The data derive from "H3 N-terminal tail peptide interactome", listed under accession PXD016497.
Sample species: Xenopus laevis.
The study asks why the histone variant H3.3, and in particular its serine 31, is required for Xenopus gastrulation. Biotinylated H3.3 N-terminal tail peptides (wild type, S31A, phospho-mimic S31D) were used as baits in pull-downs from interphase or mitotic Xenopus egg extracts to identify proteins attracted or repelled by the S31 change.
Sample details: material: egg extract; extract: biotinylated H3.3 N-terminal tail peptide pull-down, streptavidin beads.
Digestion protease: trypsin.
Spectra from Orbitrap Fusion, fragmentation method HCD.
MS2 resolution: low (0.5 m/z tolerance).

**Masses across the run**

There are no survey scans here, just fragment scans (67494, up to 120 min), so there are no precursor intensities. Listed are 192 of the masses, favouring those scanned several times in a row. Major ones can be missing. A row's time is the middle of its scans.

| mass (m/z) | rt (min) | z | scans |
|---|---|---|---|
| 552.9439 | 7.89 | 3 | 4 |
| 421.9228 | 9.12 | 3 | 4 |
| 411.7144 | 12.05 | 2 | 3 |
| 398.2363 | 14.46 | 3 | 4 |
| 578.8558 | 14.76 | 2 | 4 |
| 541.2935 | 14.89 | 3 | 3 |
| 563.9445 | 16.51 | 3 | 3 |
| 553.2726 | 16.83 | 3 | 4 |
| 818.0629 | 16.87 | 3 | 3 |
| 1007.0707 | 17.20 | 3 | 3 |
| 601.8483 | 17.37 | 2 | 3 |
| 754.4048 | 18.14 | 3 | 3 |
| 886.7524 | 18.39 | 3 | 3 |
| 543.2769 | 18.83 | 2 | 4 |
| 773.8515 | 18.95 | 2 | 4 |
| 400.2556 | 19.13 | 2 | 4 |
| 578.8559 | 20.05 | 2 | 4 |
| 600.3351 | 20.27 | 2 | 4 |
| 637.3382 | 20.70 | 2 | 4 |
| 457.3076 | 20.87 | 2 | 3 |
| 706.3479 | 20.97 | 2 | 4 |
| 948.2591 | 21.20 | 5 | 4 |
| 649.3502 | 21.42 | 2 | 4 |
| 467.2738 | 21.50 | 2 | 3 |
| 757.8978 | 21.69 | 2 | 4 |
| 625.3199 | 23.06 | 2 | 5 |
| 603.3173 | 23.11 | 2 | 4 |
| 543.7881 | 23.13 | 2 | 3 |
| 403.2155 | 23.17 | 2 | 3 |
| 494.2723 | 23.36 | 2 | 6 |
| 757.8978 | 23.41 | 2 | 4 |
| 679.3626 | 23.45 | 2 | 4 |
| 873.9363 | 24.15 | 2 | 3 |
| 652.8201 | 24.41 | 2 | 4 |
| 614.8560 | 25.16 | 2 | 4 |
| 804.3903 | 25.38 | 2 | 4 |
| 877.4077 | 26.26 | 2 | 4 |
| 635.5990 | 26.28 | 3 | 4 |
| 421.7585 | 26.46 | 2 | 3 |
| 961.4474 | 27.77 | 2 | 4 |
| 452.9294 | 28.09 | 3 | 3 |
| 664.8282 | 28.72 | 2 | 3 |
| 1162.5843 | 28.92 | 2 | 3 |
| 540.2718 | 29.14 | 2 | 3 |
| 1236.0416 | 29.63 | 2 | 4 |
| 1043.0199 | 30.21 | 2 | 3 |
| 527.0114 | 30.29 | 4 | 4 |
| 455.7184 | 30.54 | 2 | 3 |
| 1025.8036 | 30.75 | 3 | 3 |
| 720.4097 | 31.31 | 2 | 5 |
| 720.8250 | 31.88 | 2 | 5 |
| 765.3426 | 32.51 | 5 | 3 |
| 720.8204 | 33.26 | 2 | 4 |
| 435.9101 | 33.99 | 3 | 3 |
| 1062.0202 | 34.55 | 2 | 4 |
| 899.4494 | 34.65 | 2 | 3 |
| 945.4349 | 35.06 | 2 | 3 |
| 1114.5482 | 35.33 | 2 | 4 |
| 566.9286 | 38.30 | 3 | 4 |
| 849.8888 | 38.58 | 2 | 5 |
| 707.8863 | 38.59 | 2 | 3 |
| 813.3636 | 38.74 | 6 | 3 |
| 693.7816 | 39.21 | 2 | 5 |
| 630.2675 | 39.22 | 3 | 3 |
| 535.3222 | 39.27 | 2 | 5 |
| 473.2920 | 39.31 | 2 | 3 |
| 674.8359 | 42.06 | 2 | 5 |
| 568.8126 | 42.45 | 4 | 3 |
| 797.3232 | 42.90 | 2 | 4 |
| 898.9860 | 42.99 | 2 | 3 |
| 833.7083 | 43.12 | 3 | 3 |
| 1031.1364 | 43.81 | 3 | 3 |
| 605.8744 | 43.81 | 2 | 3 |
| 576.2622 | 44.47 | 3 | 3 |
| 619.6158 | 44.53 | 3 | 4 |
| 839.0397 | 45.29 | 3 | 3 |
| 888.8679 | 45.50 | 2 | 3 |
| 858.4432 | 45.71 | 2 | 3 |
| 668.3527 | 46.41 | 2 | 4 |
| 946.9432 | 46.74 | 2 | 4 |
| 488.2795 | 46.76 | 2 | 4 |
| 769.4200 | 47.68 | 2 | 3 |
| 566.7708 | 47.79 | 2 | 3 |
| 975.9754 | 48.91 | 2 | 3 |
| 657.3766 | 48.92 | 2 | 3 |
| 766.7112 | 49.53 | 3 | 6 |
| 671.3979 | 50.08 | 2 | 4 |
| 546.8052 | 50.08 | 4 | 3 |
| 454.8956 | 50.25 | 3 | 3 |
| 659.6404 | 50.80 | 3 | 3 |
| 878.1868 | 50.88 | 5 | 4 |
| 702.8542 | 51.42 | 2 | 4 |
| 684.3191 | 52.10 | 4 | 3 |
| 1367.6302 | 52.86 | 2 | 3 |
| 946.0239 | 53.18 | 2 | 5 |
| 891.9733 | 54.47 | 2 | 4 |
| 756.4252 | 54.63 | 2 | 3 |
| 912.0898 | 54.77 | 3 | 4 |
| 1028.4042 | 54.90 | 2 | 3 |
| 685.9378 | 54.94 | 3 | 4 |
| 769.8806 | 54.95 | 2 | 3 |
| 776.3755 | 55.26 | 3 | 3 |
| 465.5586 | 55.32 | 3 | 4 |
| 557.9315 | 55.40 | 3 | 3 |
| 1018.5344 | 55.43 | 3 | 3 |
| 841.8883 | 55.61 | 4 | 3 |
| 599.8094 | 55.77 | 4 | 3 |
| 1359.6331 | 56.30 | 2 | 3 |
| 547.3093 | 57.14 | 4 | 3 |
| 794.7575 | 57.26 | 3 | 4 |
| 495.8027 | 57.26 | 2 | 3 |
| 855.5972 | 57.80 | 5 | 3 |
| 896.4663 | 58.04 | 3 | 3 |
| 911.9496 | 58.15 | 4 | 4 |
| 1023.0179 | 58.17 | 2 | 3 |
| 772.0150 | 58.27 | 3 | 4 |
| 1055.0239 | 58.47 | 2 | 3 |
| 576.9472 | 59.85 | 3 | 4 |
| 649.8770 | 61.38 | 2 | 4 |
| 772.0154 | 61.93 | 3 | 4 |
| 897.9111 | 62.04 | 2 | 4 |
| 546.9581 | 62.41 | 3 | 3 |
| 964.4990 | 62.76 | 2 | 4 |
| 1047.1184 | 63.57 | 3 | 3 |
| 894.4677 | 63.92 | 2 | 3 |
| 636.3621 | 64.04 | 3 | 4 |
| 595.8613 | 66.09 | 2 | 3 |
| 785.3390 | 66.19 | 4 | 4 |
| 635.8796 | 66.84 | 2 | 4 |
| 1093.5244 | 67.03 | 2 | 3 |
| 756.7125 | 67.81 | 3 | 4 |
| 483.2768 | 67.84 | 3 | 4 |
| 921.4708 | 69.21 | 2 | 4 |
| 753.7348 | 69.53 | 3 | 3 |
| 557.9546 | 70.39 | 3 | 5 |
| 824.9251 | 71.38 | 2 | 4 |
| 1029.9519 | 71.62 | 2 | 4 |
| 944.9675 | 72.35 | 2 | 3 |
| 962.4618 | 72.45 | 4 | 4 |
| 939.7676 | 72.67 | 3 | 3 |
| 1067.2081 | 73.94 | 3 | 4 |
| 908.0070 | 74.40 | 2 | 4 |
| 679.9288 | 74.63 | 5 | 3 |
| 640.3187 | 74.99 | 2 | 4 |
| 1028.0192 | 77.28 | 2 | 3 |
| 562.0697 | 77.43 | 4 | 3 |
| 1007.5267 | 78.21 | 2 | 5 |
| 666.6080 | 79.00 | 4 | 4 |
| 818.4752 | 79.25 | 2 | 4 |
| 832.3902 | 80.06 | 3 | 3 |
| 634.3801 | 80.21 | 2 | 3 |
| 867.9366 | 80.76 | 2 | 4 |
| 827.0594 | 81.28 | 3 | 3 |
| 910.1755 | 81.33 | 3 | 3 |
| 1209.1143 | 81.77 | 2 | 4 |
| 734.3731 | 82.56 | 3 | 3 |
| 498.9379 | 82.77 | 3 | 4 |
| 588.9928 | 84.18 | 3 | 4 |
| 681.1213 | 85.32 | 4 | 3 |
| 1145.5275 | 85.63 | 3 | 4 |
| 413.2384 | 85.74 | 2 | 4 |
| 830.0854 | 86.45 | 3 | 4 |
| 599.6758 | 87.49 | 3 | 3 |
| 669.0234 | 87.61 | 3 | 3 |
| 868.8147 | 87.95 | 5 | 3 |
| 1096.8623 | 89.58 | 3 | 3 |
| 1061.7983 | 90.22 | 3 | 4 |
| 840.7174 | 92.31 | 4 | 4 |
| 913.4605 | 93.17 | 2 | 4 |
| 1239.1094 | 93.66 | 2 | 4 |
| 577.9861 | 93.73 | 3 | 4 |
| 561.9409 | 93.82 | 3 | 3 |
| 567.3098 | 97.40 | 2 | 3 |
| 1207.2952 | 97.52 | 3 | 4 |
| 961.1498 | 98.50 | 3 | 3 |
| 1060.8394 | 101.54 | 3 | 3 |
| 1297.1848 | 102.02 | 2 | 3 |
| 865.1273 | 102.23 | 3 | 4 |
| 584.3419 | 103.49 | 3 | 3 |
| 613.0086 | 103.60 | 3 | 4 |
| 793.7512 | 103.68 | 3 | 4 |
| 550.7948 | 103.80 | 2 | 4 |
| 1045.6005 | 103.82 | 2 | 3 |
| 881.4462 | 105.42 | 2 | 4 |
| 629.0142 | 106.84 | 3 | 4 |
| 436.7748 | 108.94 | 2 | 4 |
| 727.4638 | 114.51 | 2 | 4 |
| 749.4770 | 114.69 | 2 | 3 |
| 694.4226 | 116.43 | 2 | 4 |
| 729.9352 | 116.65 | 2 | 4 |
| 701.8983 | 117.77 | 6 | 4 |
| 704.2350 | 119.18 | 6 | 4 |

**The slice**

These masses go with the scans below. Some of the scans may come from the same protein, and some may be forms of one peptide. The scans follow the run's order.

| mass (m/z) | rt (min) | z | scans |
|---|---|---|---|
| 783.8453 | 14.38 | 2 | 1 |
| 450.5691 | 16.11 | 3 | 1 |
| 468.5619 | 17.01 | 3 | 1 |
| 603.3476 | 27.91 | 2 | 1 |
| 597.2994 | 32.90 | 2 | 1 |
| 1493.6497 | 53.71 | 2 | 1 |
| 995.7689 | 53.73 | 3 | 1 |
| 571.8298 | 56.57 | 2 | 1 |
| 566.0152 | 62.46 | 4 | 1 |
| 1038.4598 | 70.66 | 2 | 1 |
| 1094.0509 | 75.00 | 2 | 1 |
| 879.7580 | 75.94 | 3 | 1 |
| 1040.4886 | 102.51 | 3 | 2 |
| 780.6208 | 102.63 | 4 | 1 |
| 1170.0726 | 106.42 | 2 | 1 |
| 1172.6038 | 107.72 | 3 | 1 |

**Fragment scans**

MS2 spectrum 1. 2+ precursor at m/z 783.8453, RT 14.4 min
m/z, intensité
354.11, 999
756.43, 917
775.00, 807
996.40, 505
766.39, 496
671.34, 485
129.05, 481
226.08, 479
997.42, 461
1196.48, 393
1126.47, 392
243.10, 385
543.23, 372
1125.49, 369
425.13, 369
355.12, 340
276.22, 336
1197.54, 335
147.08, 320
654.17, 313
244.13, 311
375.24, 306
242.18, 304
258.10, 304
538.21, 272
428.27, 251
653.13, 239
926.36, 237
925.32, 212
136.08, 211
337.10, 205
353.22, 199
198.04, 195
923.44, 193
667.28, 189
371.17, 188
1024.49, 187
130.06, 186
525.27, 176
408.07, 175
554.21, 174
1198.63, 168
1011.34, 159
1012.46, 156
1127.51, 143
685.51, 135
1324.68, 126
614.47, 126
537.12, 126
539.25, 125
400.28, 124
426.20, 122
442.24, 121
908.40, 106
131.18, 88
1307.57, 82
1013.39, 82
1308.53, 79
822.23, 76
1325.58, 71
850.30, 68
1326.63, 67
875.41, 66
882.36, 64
Assigned peaks: b3-NH3 (354.11), parent-H2O++ (775.00), y8 (996.40), y1-H2O (129.05), b2-NH3 (226.08), y10 (1196.48), b2 (243.10), a5 (543.23), y9 (1125.49), b4-NH3 (425.13), b3-NH3 isotope (355.12), y2 (276.22), y10 isotope (1197.54), y1 (147.08), y3 (375.24), y2-H2O (258.10), y4 (538.21), y7 (925.32), immonium Y (136.08), b3-H2O (353.22), y5 (667.28), b3 (371.17), b5-NH3 (554.21), b9-H2O (1011.34), y11 (1324.68), y4 isotope (539.25), b4-NH3 isotope (426.20), b4 (442.24), y7-NH3 (908.40), y11-NH3 (1307.57), y11-NH3 isotope (1308.53), y11 isotope (1325.58), b8-H2O (882.36)
Match: QNQAEAEEEYVEK, good

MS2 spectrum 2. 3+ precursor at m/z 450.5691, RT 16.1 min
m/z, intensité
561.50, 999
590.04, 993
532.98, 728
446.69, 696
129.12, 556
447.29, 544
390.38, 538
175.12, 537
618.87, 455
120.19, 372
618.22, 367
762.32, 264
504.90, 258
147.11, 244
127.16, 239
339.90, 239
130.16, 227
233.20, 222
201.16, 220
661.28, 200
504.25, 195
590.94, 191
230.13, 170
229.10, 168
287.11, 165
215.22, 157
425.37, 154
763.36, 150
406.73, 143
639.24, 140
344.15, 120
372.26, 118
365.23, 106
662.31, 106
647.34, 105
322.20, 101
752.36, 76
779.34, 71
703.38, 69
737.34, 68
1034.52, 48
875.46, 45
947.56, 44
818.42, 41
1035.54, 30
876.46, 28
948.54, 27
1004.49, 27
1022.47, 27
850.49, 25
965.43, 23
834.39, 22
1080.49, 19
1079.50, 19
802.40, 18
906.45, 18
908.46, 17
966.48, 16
Assigned peaks: y10++ (561.50), y11++ (590.04), y9++ (532.98), y7++ (446.69), y6++ (390.38), y1 (175.12), immonium F (120.19), y12++ (618.22), y6-NH3 (762.32), y5++ (339.90), a4 (201.16), y5-NH3 (661.28), y8++ (504.25), b4 (229.10), y6-NH3 isotope (763.36), y5-NH3 isotope (662.31), y13++ (647.34), y6 (779.34), y7-NH3 (875.46), y7-NH3 isotope (876.46)
Match: GGGGGGDITFVTRR, firm

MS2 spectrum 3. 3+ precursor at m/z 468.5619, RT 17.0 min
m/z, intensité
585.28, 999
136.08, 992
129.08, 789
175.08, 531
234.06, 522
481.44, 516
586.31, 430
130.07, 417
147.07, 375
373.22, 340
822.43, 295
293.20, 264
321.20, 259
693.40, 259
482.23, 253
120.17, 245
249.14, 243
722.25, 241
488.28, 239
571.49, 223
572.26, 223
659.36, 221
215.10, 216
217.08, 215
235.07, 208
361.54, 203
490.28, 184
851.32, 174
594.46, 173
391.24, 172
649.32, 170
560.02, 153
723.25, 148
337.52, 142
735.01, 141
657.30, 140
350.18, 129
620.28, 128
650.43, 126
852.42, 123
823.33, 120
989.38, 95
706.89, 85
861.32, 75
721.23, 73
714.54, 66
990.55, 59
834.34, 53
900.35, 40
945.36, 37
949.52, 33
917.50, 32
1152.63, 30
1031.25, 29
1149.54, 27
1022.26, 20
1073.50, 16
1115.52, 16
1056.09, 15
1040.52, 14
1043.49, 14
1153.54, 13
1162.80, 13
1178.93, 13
Assigned peaks: y5 (585.28), immonium Y (136.08), y1 (175.08), a2 (234.06), y8-H2O++ (481.44), y5 isotope (586.31), y3 (373.22), y5++ (293.20), immonium F (120.17), y6 (722.25), y4 (488.28), y9++ (572.26), y6++ (361.54), y8++ (490.28), y7 (851.32), y6 isotope (723.25), y7 isotope (852.42), y7-NH3 (834.34), b8 (1031.25)
Match: NFYQEHPDVVR, firm

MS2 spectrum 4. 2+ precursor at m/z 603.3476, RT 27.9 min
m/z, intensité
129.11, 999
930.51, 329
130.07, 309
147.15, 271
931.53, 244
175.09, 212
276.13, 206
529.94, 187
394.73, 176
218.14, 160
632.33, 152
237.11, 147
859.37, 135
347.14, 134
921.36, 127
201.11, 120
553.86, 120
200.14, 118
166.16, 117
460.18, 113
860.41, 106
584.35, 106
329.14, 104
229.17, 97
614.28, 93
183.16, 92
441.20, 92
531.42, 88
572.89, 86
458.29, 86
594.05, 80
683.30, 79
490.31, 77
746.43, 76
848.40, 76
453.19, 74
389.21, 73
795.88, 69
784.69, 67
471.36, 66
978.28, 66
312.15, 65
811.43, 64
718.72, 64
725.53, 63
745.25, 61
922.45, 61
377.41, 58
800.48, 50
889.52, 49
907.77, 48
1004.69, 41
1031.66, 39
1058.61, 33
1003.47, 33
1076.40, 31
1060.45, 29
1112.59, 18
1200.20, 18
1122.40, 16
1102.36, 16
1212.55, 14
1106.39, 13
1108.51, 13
Assigned peaks: y1-H2O (129.11), y9 (930.51), y1 (147.15), y9 isotope (931.53), b2 (276.13), y10++ (529.94), y2 (218.14), y6 (632.33), y8 or b8 (859.37), y3 or b3 (347.14), y2-NH3 (201.11), y2-H2O (200.14), y4 (460.18), b3-H2O or y3-H2O (329.14), y6-H2O (614.28), y5 (531.42), b7 (746.43), y10 (1058.61)
Match: FKANITALEAK, firm

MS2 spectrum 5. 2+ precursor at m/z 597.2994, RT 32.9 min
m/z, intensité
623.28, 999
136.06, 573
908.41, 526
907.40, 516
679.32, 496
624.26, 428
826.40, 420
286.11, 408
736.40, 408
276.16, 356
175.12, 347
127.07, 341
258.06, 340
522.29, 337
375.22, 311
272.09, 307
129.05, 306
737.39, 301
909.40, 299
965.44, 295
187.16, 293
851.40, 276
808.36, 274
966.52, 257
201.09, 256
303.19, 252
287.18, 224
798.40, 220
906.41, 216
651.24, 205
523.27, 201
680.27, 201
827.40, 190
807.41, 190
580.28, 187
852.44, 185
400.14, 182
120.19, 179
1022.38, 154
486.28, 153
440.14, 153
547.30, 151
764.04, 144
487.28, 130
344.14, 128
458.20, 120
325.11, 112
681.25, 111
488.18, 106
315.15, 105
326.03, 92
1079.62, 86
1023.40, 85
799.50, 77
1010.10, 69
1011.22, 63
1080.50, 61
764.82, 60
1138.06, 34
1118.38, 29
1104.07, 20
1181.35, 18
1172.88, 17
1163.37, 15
Assigned peaks: y5 (623.28), y8 (908.41), y5 isotope (624.26), b5 (286.11), y6 (736.40), y2 (276.16), y1 (175.12), y4 (522.29), y3 (375.22), y8 isotope (909.40), y9 (965.44), y7 (851.40), a4 (201.09), y7 isotope (852.44), immonium F (120.19), y10 (1022.38), b7-H2O (440.14), b7 (458.20), b6-H2O (325.11), a6 (315.15), y11 (1079.62), y10 isotope (1023.40), y11 isotope (1080.50)
Match: GGGGGGDITFVTR, firm

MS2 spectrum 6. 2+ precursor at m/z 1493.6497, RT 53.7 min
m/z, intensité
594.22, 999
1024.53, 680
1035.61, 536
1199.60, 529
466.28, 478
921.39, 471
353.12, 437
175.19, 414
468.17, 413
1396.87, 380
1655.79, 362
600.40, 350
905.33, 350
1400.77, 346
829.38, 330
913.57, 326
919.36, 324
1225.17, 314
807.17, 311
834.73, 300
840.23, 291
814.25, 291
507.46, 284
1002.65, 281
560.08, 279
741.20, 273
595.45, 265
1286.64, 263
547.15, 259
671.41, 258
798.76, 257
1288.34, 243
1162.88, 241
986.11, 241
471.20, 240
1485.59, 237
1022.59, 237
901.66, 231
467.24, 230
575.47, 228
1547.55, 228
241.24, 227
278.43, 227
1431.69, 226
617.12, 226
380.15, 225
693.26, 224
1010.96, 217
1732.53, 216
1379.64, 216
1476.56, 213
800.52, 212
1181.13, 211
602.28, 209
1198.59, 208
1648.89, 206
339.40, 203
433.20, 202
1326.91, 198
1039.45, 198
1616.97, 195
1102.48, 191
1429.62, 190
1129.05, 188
Assigned peaks: y5 (594.22), y9 (1035.61), y4 (466.28), y8 (921.39), y1 (175.19), y7 (807.17), y20++ (1162.88), y6 (693.26), y10 (1198.59), a10 (1039.45)
Match: SQNGFGAQNYNGNSFNSYNNNVQSGFR picked at isotope +1, tentative; alternatively SQNGFGAQNYNGNSFNSYN[Deamidated]NNVQSGFR, speculative; alternatively SQN[Deamidated]GFGAQNYNGNSFNSYNNNVQSGFR, speculative; alternatively SQNGFGAQN[Deamidated]YNGNSFNSYNNNVQSGFR, speculative
A deamidated peptide is hard to tell from a heavier isotope of the unmodified one.

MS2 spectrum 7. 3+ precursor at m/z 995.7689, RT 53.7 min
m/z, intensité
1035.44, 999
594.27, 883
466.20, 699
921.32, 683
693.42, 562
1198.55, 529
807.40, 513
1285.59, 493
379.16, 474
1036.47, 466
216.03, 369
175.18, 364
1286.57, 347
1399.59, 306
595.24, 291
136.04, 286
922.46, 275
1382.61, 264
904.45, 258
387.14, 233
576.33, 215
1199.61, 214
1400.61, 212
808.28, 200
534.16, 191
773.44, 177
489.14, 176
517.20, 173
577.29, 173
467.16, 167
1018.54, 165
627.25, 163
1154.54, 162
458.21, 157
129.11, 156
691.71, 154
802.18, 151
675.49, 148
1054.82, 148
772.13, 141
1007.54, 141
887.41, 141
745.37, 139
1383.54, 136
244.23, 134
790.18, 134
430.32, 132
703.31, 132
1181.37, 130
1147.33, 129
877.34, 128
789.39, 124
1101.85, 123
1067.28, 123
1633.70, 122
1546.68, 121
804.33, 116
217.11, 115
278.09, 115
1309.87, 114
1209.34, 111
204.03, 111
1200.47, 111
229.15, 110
Assigned peaks: y9 (1035.44), y5 (594.27), y4 (466.20), y8 (921.32), y6 (693.42), y10 (1198.55), y7 (807.40), y11 (1285.59), y3 (379.16), y9 isotope (1036.47), b2 (216.03), y1 (175.18), y11 isotope (1286.57), y12 (1399.59), y5 isotope (595.24), immonium Y (136.04), y8 isotope (922.46), y12-NH3 (1382.61), b9 (904.45), b4 (387.14), y5-H2O (576.33), y10 isotope (1199.61), y12 isotope (1400.61), y7 isotope (808.28), b5 (534.16), b5-NH3 (517.20), y4 isotope (467.16), b9-NH3 (887.41), y12-NH3 isotope (1383.54), b8 (790.18), b11 (1181.37), b21++ (1147.33), y7-H2O (789.39), b10 (1067.28), y14 (1633.70), y13 (1546.68)
Match: SQNGFGAQNYNGNSFNSYNNNVQSGFR, firm

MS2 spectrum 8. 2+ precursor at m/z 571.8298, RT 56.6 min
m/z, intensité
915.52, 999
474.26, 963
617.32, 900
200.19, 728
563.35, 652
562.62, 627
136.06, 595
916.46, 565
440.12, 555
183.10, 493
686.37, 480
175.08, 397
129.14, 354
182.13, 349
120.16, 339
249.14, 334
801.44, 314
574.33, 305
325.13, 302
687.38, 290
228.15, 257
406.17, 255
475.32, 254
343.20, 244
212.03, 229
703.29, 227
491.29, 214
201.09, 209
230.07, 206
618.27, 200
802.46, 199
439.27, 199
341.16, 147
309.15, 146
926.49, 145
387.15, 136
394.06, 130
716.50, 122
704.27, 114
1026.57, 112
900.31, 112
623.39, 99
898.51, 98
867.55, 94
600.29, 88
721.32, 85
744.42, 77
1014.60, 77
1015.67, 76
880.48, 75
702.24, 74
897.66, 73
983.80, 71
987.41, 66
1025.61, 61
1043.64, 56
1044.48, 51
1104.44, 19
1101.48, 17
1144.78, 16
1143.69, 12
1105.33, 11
Assigned peaks: y8 (915.52), y4 (474.26), a2 (200.19), parent-H2O++ (562.62), y8 isotope (916.46), b4-NH3 (440.12), y6 (686.37), y1 (175.08), y7 (801.44), b3-NH3 (325.13), b2 (228.15), y4 isotope (475.32), y7 isotope (802.46), b4-H2O (439.27), y3 (387.15), y8-NH3 (898.51), y9 (1014.60), y8-H2O (897.66)
Match: QVNDLVSVLR, firm

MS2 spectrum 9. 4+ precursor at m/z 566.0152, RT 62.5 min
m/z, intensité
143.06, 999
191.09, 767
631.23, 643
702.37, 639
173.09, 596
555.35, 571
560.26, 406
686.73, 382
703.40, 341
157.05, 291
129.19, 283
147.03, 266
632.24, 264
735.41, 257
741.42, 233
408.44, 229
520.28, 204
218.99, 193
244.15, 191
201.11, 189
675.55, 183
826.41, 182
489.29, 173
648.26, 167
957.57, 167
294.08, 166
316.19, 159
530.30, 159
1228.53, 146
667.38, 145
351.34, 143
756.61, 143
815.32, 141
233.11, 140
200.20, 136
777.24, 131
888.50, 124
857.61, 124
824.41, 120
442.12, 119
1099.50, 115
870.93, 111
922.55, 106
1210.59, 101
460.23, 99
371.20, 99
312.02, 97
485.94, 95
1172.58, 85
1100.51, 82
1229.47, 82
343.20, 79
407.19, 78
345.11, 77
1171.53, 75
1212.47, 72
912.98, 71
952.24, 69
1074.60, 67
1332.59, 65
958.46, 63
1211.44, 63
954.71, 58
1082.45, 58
Assigned peaks: a2 (191.09), y6 (631.23), y7 (702.37), y5 (560.26), b18+++ (686.73), y7 isotope (703.40), y1 (147.03), y6 isotope (632.24), y13++ (735.41), y8++ (408.44), b2 (218.99), y4 (489.29), y17++ (957.57), y6++ (316.19), y8 (815.32), y15++ (857.61), y3-NH3 (343.20), b10-NH3 (1171.53), y16-H2O++ (912.98), y12 (1332.59)
Match: SMEAEMIHMQEELAAAERGK, firm

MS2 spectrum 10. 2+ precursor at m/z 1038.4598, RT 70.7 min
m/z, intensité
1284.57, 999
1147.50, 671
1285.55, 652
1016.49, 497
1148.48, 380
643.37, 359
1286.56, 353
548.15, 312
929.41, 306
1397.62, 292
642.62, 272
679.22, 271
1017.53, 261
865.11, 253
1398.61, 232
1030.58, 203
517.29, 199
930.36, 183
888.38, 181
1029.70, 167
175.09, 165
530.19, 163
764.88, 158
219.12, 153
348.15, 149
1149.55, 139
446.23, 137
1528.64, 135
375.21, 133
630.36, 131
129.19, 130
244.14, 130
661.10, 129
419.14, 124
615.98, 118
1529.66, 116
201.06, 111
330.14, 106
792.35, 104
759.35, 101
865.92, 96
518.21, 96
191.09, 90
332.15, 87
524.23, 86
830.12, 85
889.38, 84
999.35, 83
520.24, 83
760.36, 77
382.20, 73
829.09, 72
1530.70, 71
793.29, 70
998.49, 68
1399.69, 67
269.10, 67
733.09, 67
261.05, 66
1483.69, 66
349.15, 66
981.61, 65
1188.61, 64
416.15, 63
Against scan 9, the neutral mass is about 185.13 Da lighter. Recurring here: scan 9's b2. Moved by the same mass: scan 9's y5 to 375.21 (y3 here), y6 to 446.23 (y4 here), y7 to 517.29 (y5 here), y8 to 630.36 (y6 here), y12 to 1147.50 (y10 here).
Assigned peaks: y11 (1284.57), y10 (1147.50), y11 isotope (1285.55), y9 (1016.49), y10 isotope (1148.48), b5 (548.15), b8 (929.41), y12 (1397.62), b6 (679.22), y9 isotope (1017.53), y15++ (865.11), y12 isotope (1398.61), y5 (517.29), b8 isotope (930.36), y8 (888.38), parent-H2O++ (1029.70), y1 (175.09), b5-H2O (530.19), y13++ (764.88), b2 (219.12), b3 (348.15), y4 (446.23), y13 (1528.64), y3 (375.21), y6 (630.36), b6-H2O (661.10), b4 (419.14), y13 isotope (1529.66), b2-H2O (201.06), b3-H2O (330.14), b7 (792.35), y7 (759.35), a2 (191.09), y8 isotope (889.38), a5 (520.24), y9-H2O (998.49), b10 (1188.61)
Match: SMEAEMIHMQEELAAAER, firm

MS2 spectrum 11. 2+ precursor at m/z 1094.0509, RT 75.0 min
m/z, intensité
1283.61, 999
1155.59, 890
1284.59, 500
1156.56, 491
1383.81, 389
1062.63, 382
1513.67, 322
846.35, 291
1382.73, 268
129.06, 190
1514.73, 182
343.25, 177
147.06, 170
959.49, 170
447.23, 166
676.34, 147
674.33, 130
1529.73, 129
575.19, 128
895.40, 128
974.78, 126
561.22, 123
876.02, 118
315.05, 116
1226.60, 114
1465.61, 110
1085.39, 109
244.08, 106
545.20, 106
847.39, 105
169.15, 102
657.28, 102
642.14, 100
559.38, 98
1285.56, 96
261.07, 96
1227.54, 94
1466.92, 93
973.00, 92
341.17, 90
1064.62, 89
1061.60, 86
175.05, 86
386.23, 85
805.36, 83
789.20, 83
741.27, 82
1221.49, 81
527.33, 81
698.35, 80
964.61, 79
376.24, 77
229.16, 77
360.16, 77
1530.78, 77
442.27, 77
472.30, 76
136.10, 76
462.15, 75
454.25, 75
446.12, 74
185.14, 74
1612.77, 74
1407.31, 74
Assigned peaks: y14 (1283.61), y12 (1155.59), y14 isotope (1284.59), y12 isotope (1156.56), y16 (1513.67), y9 (846.35), y15 (1382.73), y16 isotope (1514.73), y4-NH3 (343.25), y10 (959.49), y5 (447.23), y7 (676.34), b6 (674.33), b5 (575.19), y13 (1226.60), y6-NH3 (545.20), y9 isotope (847.39), b6-NH3 (657.28), b2 (261.07), y13 isotope (1227.54), y1 (175.05), b7 (805.36), b3 (376.24), y2-NH3 (229.16), y4 (360.16), y17 (1612.77)
Match: IM[Oxidation]DQAVMVGAPVIGLNDSGGAR, firm

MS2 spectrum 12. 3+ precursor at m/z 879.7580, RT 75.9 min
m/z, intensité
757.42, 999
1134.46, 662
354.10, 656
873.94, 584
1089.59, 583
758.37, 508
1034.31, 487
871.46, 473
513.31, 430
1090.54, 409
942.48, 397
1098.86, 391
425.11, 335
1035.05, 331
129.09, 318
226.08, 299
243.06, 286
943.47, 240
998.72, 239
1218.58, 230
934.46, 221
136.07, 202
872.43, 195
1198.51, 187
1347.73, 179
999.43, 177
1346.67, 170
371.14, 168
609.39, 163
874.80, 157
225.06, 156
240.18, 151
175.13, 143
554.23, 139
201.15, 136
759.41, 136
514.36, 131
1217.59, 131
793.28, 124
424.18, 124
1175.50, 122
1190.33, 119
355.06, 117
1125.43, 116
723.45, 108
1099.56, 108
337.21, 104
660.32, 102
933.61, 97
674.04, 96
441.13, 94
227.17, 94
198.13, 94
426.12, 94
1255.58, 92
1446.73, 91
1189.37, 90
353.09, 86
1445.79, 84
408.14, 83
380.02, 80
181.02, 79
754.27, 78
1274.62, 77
Relative to scan 1, the neutral mass is about 1070.58 Da heavier. Shared peaks include that scan's b2 and b3. Shifted by that mass: that scan's y1 to 1217.59 (y11 here), y2 to 1346.67 (y12 here), y3 to 1445.79 (y13 here).
Assigned peaks: y7 (757.42), y20++ (1134.46), b3-NH3 (354.10), parent-H2O+++ (873.94), y10 (1089.59), y7 isotope (758.37), y18++ (1034.31), y8 (871.46), y5 (513.31), y10 isotope (1090.54), y9 (942.48), y19++ (1098.86), b2-NH3 (226.08), b2 (243.06), y9 isotope (943.47), y17++ (998.72), y16++ (934.46), immonium Y (136.07), y8 isotope (872.43), y21++ (1198.51), y12 isotope (1347.73), y12 (1346.67), b3 (371.14), y11++ (609.39), b2-H2O (225.06), y1 (175.13), b5-NH3 (554.23), y5 isotope (514.36), y11 (1217.59), b4-H2O (424.18), b10-NH3 (1175.50), b3-NH3 isotope (355.06), y13++ (723.45), y6 (660.32), y12++ (674.04), y22++ (1255.58), y13 isotope (1446.73), b3-H2O (353.09), y13 (1445.79), b7-NH3 (754.27), b11-NH3 (1274.62)
Match: QNQAEAEEEYVEKFANPFPAAVR, firm

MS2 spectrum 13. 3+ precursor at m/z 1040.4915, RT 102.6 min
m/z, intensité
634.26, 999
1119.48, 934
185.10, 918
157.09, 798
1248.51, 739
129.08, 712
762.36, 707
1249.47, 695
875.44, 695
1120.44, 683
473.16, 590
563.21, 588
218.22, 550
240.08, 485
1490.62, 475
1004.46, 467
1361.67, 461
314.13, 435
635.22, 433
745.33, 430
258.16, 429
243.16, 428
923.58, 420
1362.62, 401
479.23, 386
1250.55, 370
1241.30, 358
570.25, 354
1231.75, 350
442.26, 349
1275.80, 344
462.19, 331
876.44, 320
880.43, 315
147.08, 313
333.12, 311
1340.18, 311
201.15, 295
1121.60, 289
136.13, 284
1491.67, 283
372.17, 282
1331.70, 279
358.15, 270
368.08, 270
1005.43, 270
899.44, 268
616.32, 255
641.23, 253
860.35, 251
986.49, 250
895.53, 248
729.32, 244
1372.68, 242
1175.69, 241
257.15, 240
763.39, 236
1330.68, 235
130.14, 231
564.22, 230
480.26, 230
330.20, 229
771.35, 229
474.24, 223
Assigned peaks: y6 (634.26), y10 (1119.48), b2 (185.10), a2 (157.09), y11 (1248.51), y1-H2O (129.08), y7 (762.36), y11 isotope (1249.47), y8 (875.44), y10 isotope (1120.44), y5 (563.21), y2 (218.22), y13 (1490.62), y9 (1004.46), y12 (1361.67), b3 (314.13), y6 isotope (635.22), y12 isotope (1362.62), b5 (570.25), b4 (442.26), y22++ (1275.80), y4 (462.19), y8 isotope (876.44), y1 (147.08), y3 (333.12), y2-NH3 (201.15), y13 isotope (1491.67), y9 isotope (1005.43), b8 (899.44), y6-H2O (616.32), b6 (641.23), y9-H2O (986.49), y20++ (1175.69), y7 isotope (763.39), y23-H2O++ (1330.68), y5 isotope (564.22)
Match: ALEQQAEEMKTQLEELEDELQATEDAK, firm

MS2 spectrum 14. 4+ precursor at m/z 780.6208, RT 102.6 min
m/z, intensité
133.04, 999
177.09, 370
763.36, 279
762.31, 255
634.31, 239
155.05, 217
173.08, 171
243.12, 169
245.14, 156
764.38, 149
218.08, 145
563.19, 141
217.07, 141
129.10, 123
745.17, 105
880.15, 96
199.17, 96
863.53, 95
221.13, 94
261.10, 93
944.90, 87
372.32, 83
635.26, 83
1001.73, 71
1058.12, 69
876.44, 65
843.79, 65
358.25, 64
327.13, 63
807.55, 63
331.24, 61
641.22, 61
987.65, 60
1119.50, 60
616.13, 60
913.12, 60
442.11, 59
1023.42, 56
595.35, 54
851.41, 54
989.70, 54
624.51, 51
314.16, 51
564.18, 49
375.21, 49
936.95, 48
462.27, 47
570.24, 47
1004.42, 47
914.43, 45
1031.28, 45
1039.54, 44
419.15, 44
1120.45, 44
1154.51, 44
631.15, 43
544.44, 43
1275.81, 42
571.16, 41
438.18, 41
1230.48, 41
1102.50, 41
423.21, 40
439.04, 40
The same neutral mass as scan 13, in a different charge state and at about the same time. Shared peaks include that scan's y2, y4, y5, y6, y7, y9, y10 and y22++.
Assigned peaks: y7 (762.31), y6 (634.31), y2 (218.08), y5 (563.19), y1-H2O (129.10), b15++ (880.15), y6 isotope (635.26), b6 (641.22), y10 (1119.50), b4 (442.11), b3 (314.16), y5 isotope (564.18), y4 (462.27), b5 (570.24), y9 (1004.42), y10 isotope (1120.45), y22++ (1275.81), y8++ (438.18), y11-H2O (1230.48)
Match: ALEQQAEEMKTQLEELEDELQATEDAK, firm

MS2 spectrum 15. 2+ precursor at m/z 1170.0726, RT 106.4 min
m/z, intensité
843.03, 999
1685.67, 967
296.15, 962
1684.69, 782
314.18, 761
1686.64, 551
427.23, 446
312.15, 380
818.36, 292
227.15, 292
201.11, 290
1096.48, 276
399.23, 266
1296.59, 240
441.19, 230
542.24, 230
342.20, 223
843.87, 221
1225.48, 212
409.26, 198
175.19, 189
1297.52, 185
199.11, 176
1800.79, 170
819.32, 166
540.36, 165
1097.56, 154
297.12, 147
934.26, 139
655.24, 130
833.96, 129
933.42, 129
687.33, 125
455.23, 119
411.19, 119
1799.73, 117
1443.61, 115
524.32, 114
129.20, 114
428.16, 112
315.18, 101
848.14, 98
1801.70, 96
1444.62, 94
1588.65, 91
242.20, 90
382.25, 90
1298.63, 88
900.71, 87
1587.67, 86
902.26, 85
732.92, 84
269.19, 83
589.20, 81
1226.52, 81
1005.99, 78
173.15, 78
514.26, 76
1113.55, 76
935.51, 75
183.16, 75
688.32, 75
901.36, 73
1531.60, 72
Assigned peaks: y14++ (843.03), y14 isotope (1685.67), b3-H2O (296.15), y14 (1684.69), b3 (314.18), b4 (427.23), y2 (312.15), y6 (818.36), b2 (201.11), y8 (1096.48), a4 (399.23), y10 (1296.59), y3 (441.19), y9 (1225.48), b4-H2O (409.26), y1 (175.19), y10 isotope (1297.52), y6 isotope (819.32), b5 or y4 (540.36), y8 isotope (1097.56), b6 (655.24), y14-H2O++ (833.96), y7 (933.42), y5 (687.33), y15 (1799.73), y11 (1443.61), b4 isotope (428.16), y11 isotope (1444.62), y13 isotope (1588.65), y13 (1587.67), y9 isotope (1226.52), a2 (173.15), y19++ (1113.55), b2-H2O (183.16)
Match: ISLLLDPGSFAEYDMFVEHR, firm

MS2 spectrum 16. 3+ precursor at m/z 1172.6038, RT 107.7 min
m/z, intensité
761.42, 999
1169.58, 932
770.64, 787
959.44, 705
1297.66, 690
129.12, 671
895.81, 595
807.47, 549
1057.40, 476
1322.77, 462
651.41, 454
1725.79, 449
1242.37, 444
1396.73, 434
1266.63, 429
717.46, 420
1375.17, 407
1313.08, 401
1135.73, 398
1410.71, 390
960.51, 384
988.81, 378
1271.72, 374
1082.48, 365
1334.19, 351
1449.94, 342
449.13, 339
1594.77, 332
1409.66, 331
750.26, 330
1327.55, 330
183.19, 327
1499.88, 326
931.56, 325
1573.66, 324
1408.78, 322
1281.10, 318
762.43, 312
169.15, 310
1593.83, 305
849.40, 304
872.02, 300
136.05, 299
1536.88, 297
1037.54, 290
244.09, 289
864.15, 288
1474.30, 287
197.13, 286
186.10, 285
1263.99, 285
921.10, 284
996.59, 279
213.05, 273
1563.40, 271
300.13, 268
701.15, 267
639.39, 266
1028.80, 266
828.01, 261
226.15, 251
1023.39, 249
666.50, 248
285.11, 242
Assigned peaks: b6 (761.42), b10 (1169.58), b14++ (770.64), b8 (959.44), b11 (1297.66), a1 or y1-H2O (129.12), y19++ (895.81), y9 (807.47), y14 (1322.77), y7 (651.41), b15 (1725.79), b8 isotope (960.51), y20++ (988.81), y5 (449.13), y17 isotope (1594.77), y15 (1409.66), y8 (750.26), b6 isotope (762.43), y17 (1593.83), b2++ (136.05), y11 (1037.54), y2-H2O (186.10)
Match: RLNFTEPTPIQGQGWPVALSGLDMVGVAMTGSGK picked at isotope +1, good

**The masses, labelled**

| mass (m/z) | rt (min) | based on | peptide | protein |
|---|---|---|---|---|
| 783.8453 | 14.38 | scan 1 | QNQAEAEEEYVEK | pccb.L |
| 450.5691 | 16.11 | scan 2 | GGGGGGDITFVTRR | myh9.L |
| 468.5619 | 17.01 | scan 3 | NFYQEHPDVVR | a variant or close relative of Probable ATP-dependent RNA helicase DDX5 (A0A974BU70) |
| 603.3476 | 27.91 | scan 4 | FKANITALEAK | myh9.L |
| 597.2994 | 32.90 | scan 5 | GGGGGGDITFVTR | myh9.L |
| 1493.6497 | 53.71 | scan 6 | SQNGFGAQNYNGNSFNSYNNNVQSGFR picked at isotope +1 (only a guess) | Probable ATP-dependent RNA helicase DDX5 (A0A974BU70), if the peptide is right |
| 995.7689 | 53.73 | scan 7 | SQNGFGAQNYNGNSFNSYNNNVQSGFR | Probable ATP-dependent RNA helicase DDX5 (A0A974BU70) |
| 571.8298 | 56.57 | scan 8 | QVNDLVSVLR | Probable ATP-dependent RNA helicase DDX5 (A0A974BU70) |
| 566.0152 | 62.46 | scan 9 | SMEAEMIHMQEELAAAERGK | myh9.L |
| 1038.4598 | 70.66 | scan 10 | SMEAEMIHMQEELAAAER | myh9.L |
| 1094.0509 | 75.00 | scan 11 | IM[Oxidation]DQAVMVGAPVIGLNDSGGAR | pccb.L |
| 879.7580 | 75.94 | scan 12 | QNQAEAEEEYVEKFANPFPAAVR | pccb.L |
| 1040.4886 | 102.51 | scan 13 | ALEQQAEEMKTQLEELEDELQATEDAK | myh9.L |
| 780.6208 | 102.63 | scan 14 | ALEQQAEEMKTQLEELEDELQATEDAK | myh9.L |
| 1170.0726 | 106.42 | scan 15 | ISLLLDPGSFAEYDMFVEHR | pccb.L |
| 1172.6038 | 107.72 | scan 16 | RLNFTEPTPIQGQGWPVALSGLDMVGVAMTGSGK picked at isotope +1 | Probable ATP-dependent RNA helicase DDX5 (A0A974BU70) |

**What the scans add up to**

- Scans 1, 11, 12 and 15: 4 peptides of Propionyl-CoA carboxylase beta chain, mitochondrial (pccb.L, Q6P7H8). These scans cover residues 72-91, 146-167 and 479-501 of its 541 residues.
- Scans 2, 4, 5, 9, 10, 13 and 14: 6 peptides of Myosin-9 (myh9.L, O93522). These scans cover residues 1529-1555, 1677-1696, 1805-1815 and 1924-1937 of its 1964 residues.
- Scans 3, 7, 8 and 16: 4 peptides of Probable ATP-dependent RNA helicase DDX5 (XELAEV_18046869mg, A0A974BU70) or of its close relatives. Scan 6 may belong here too.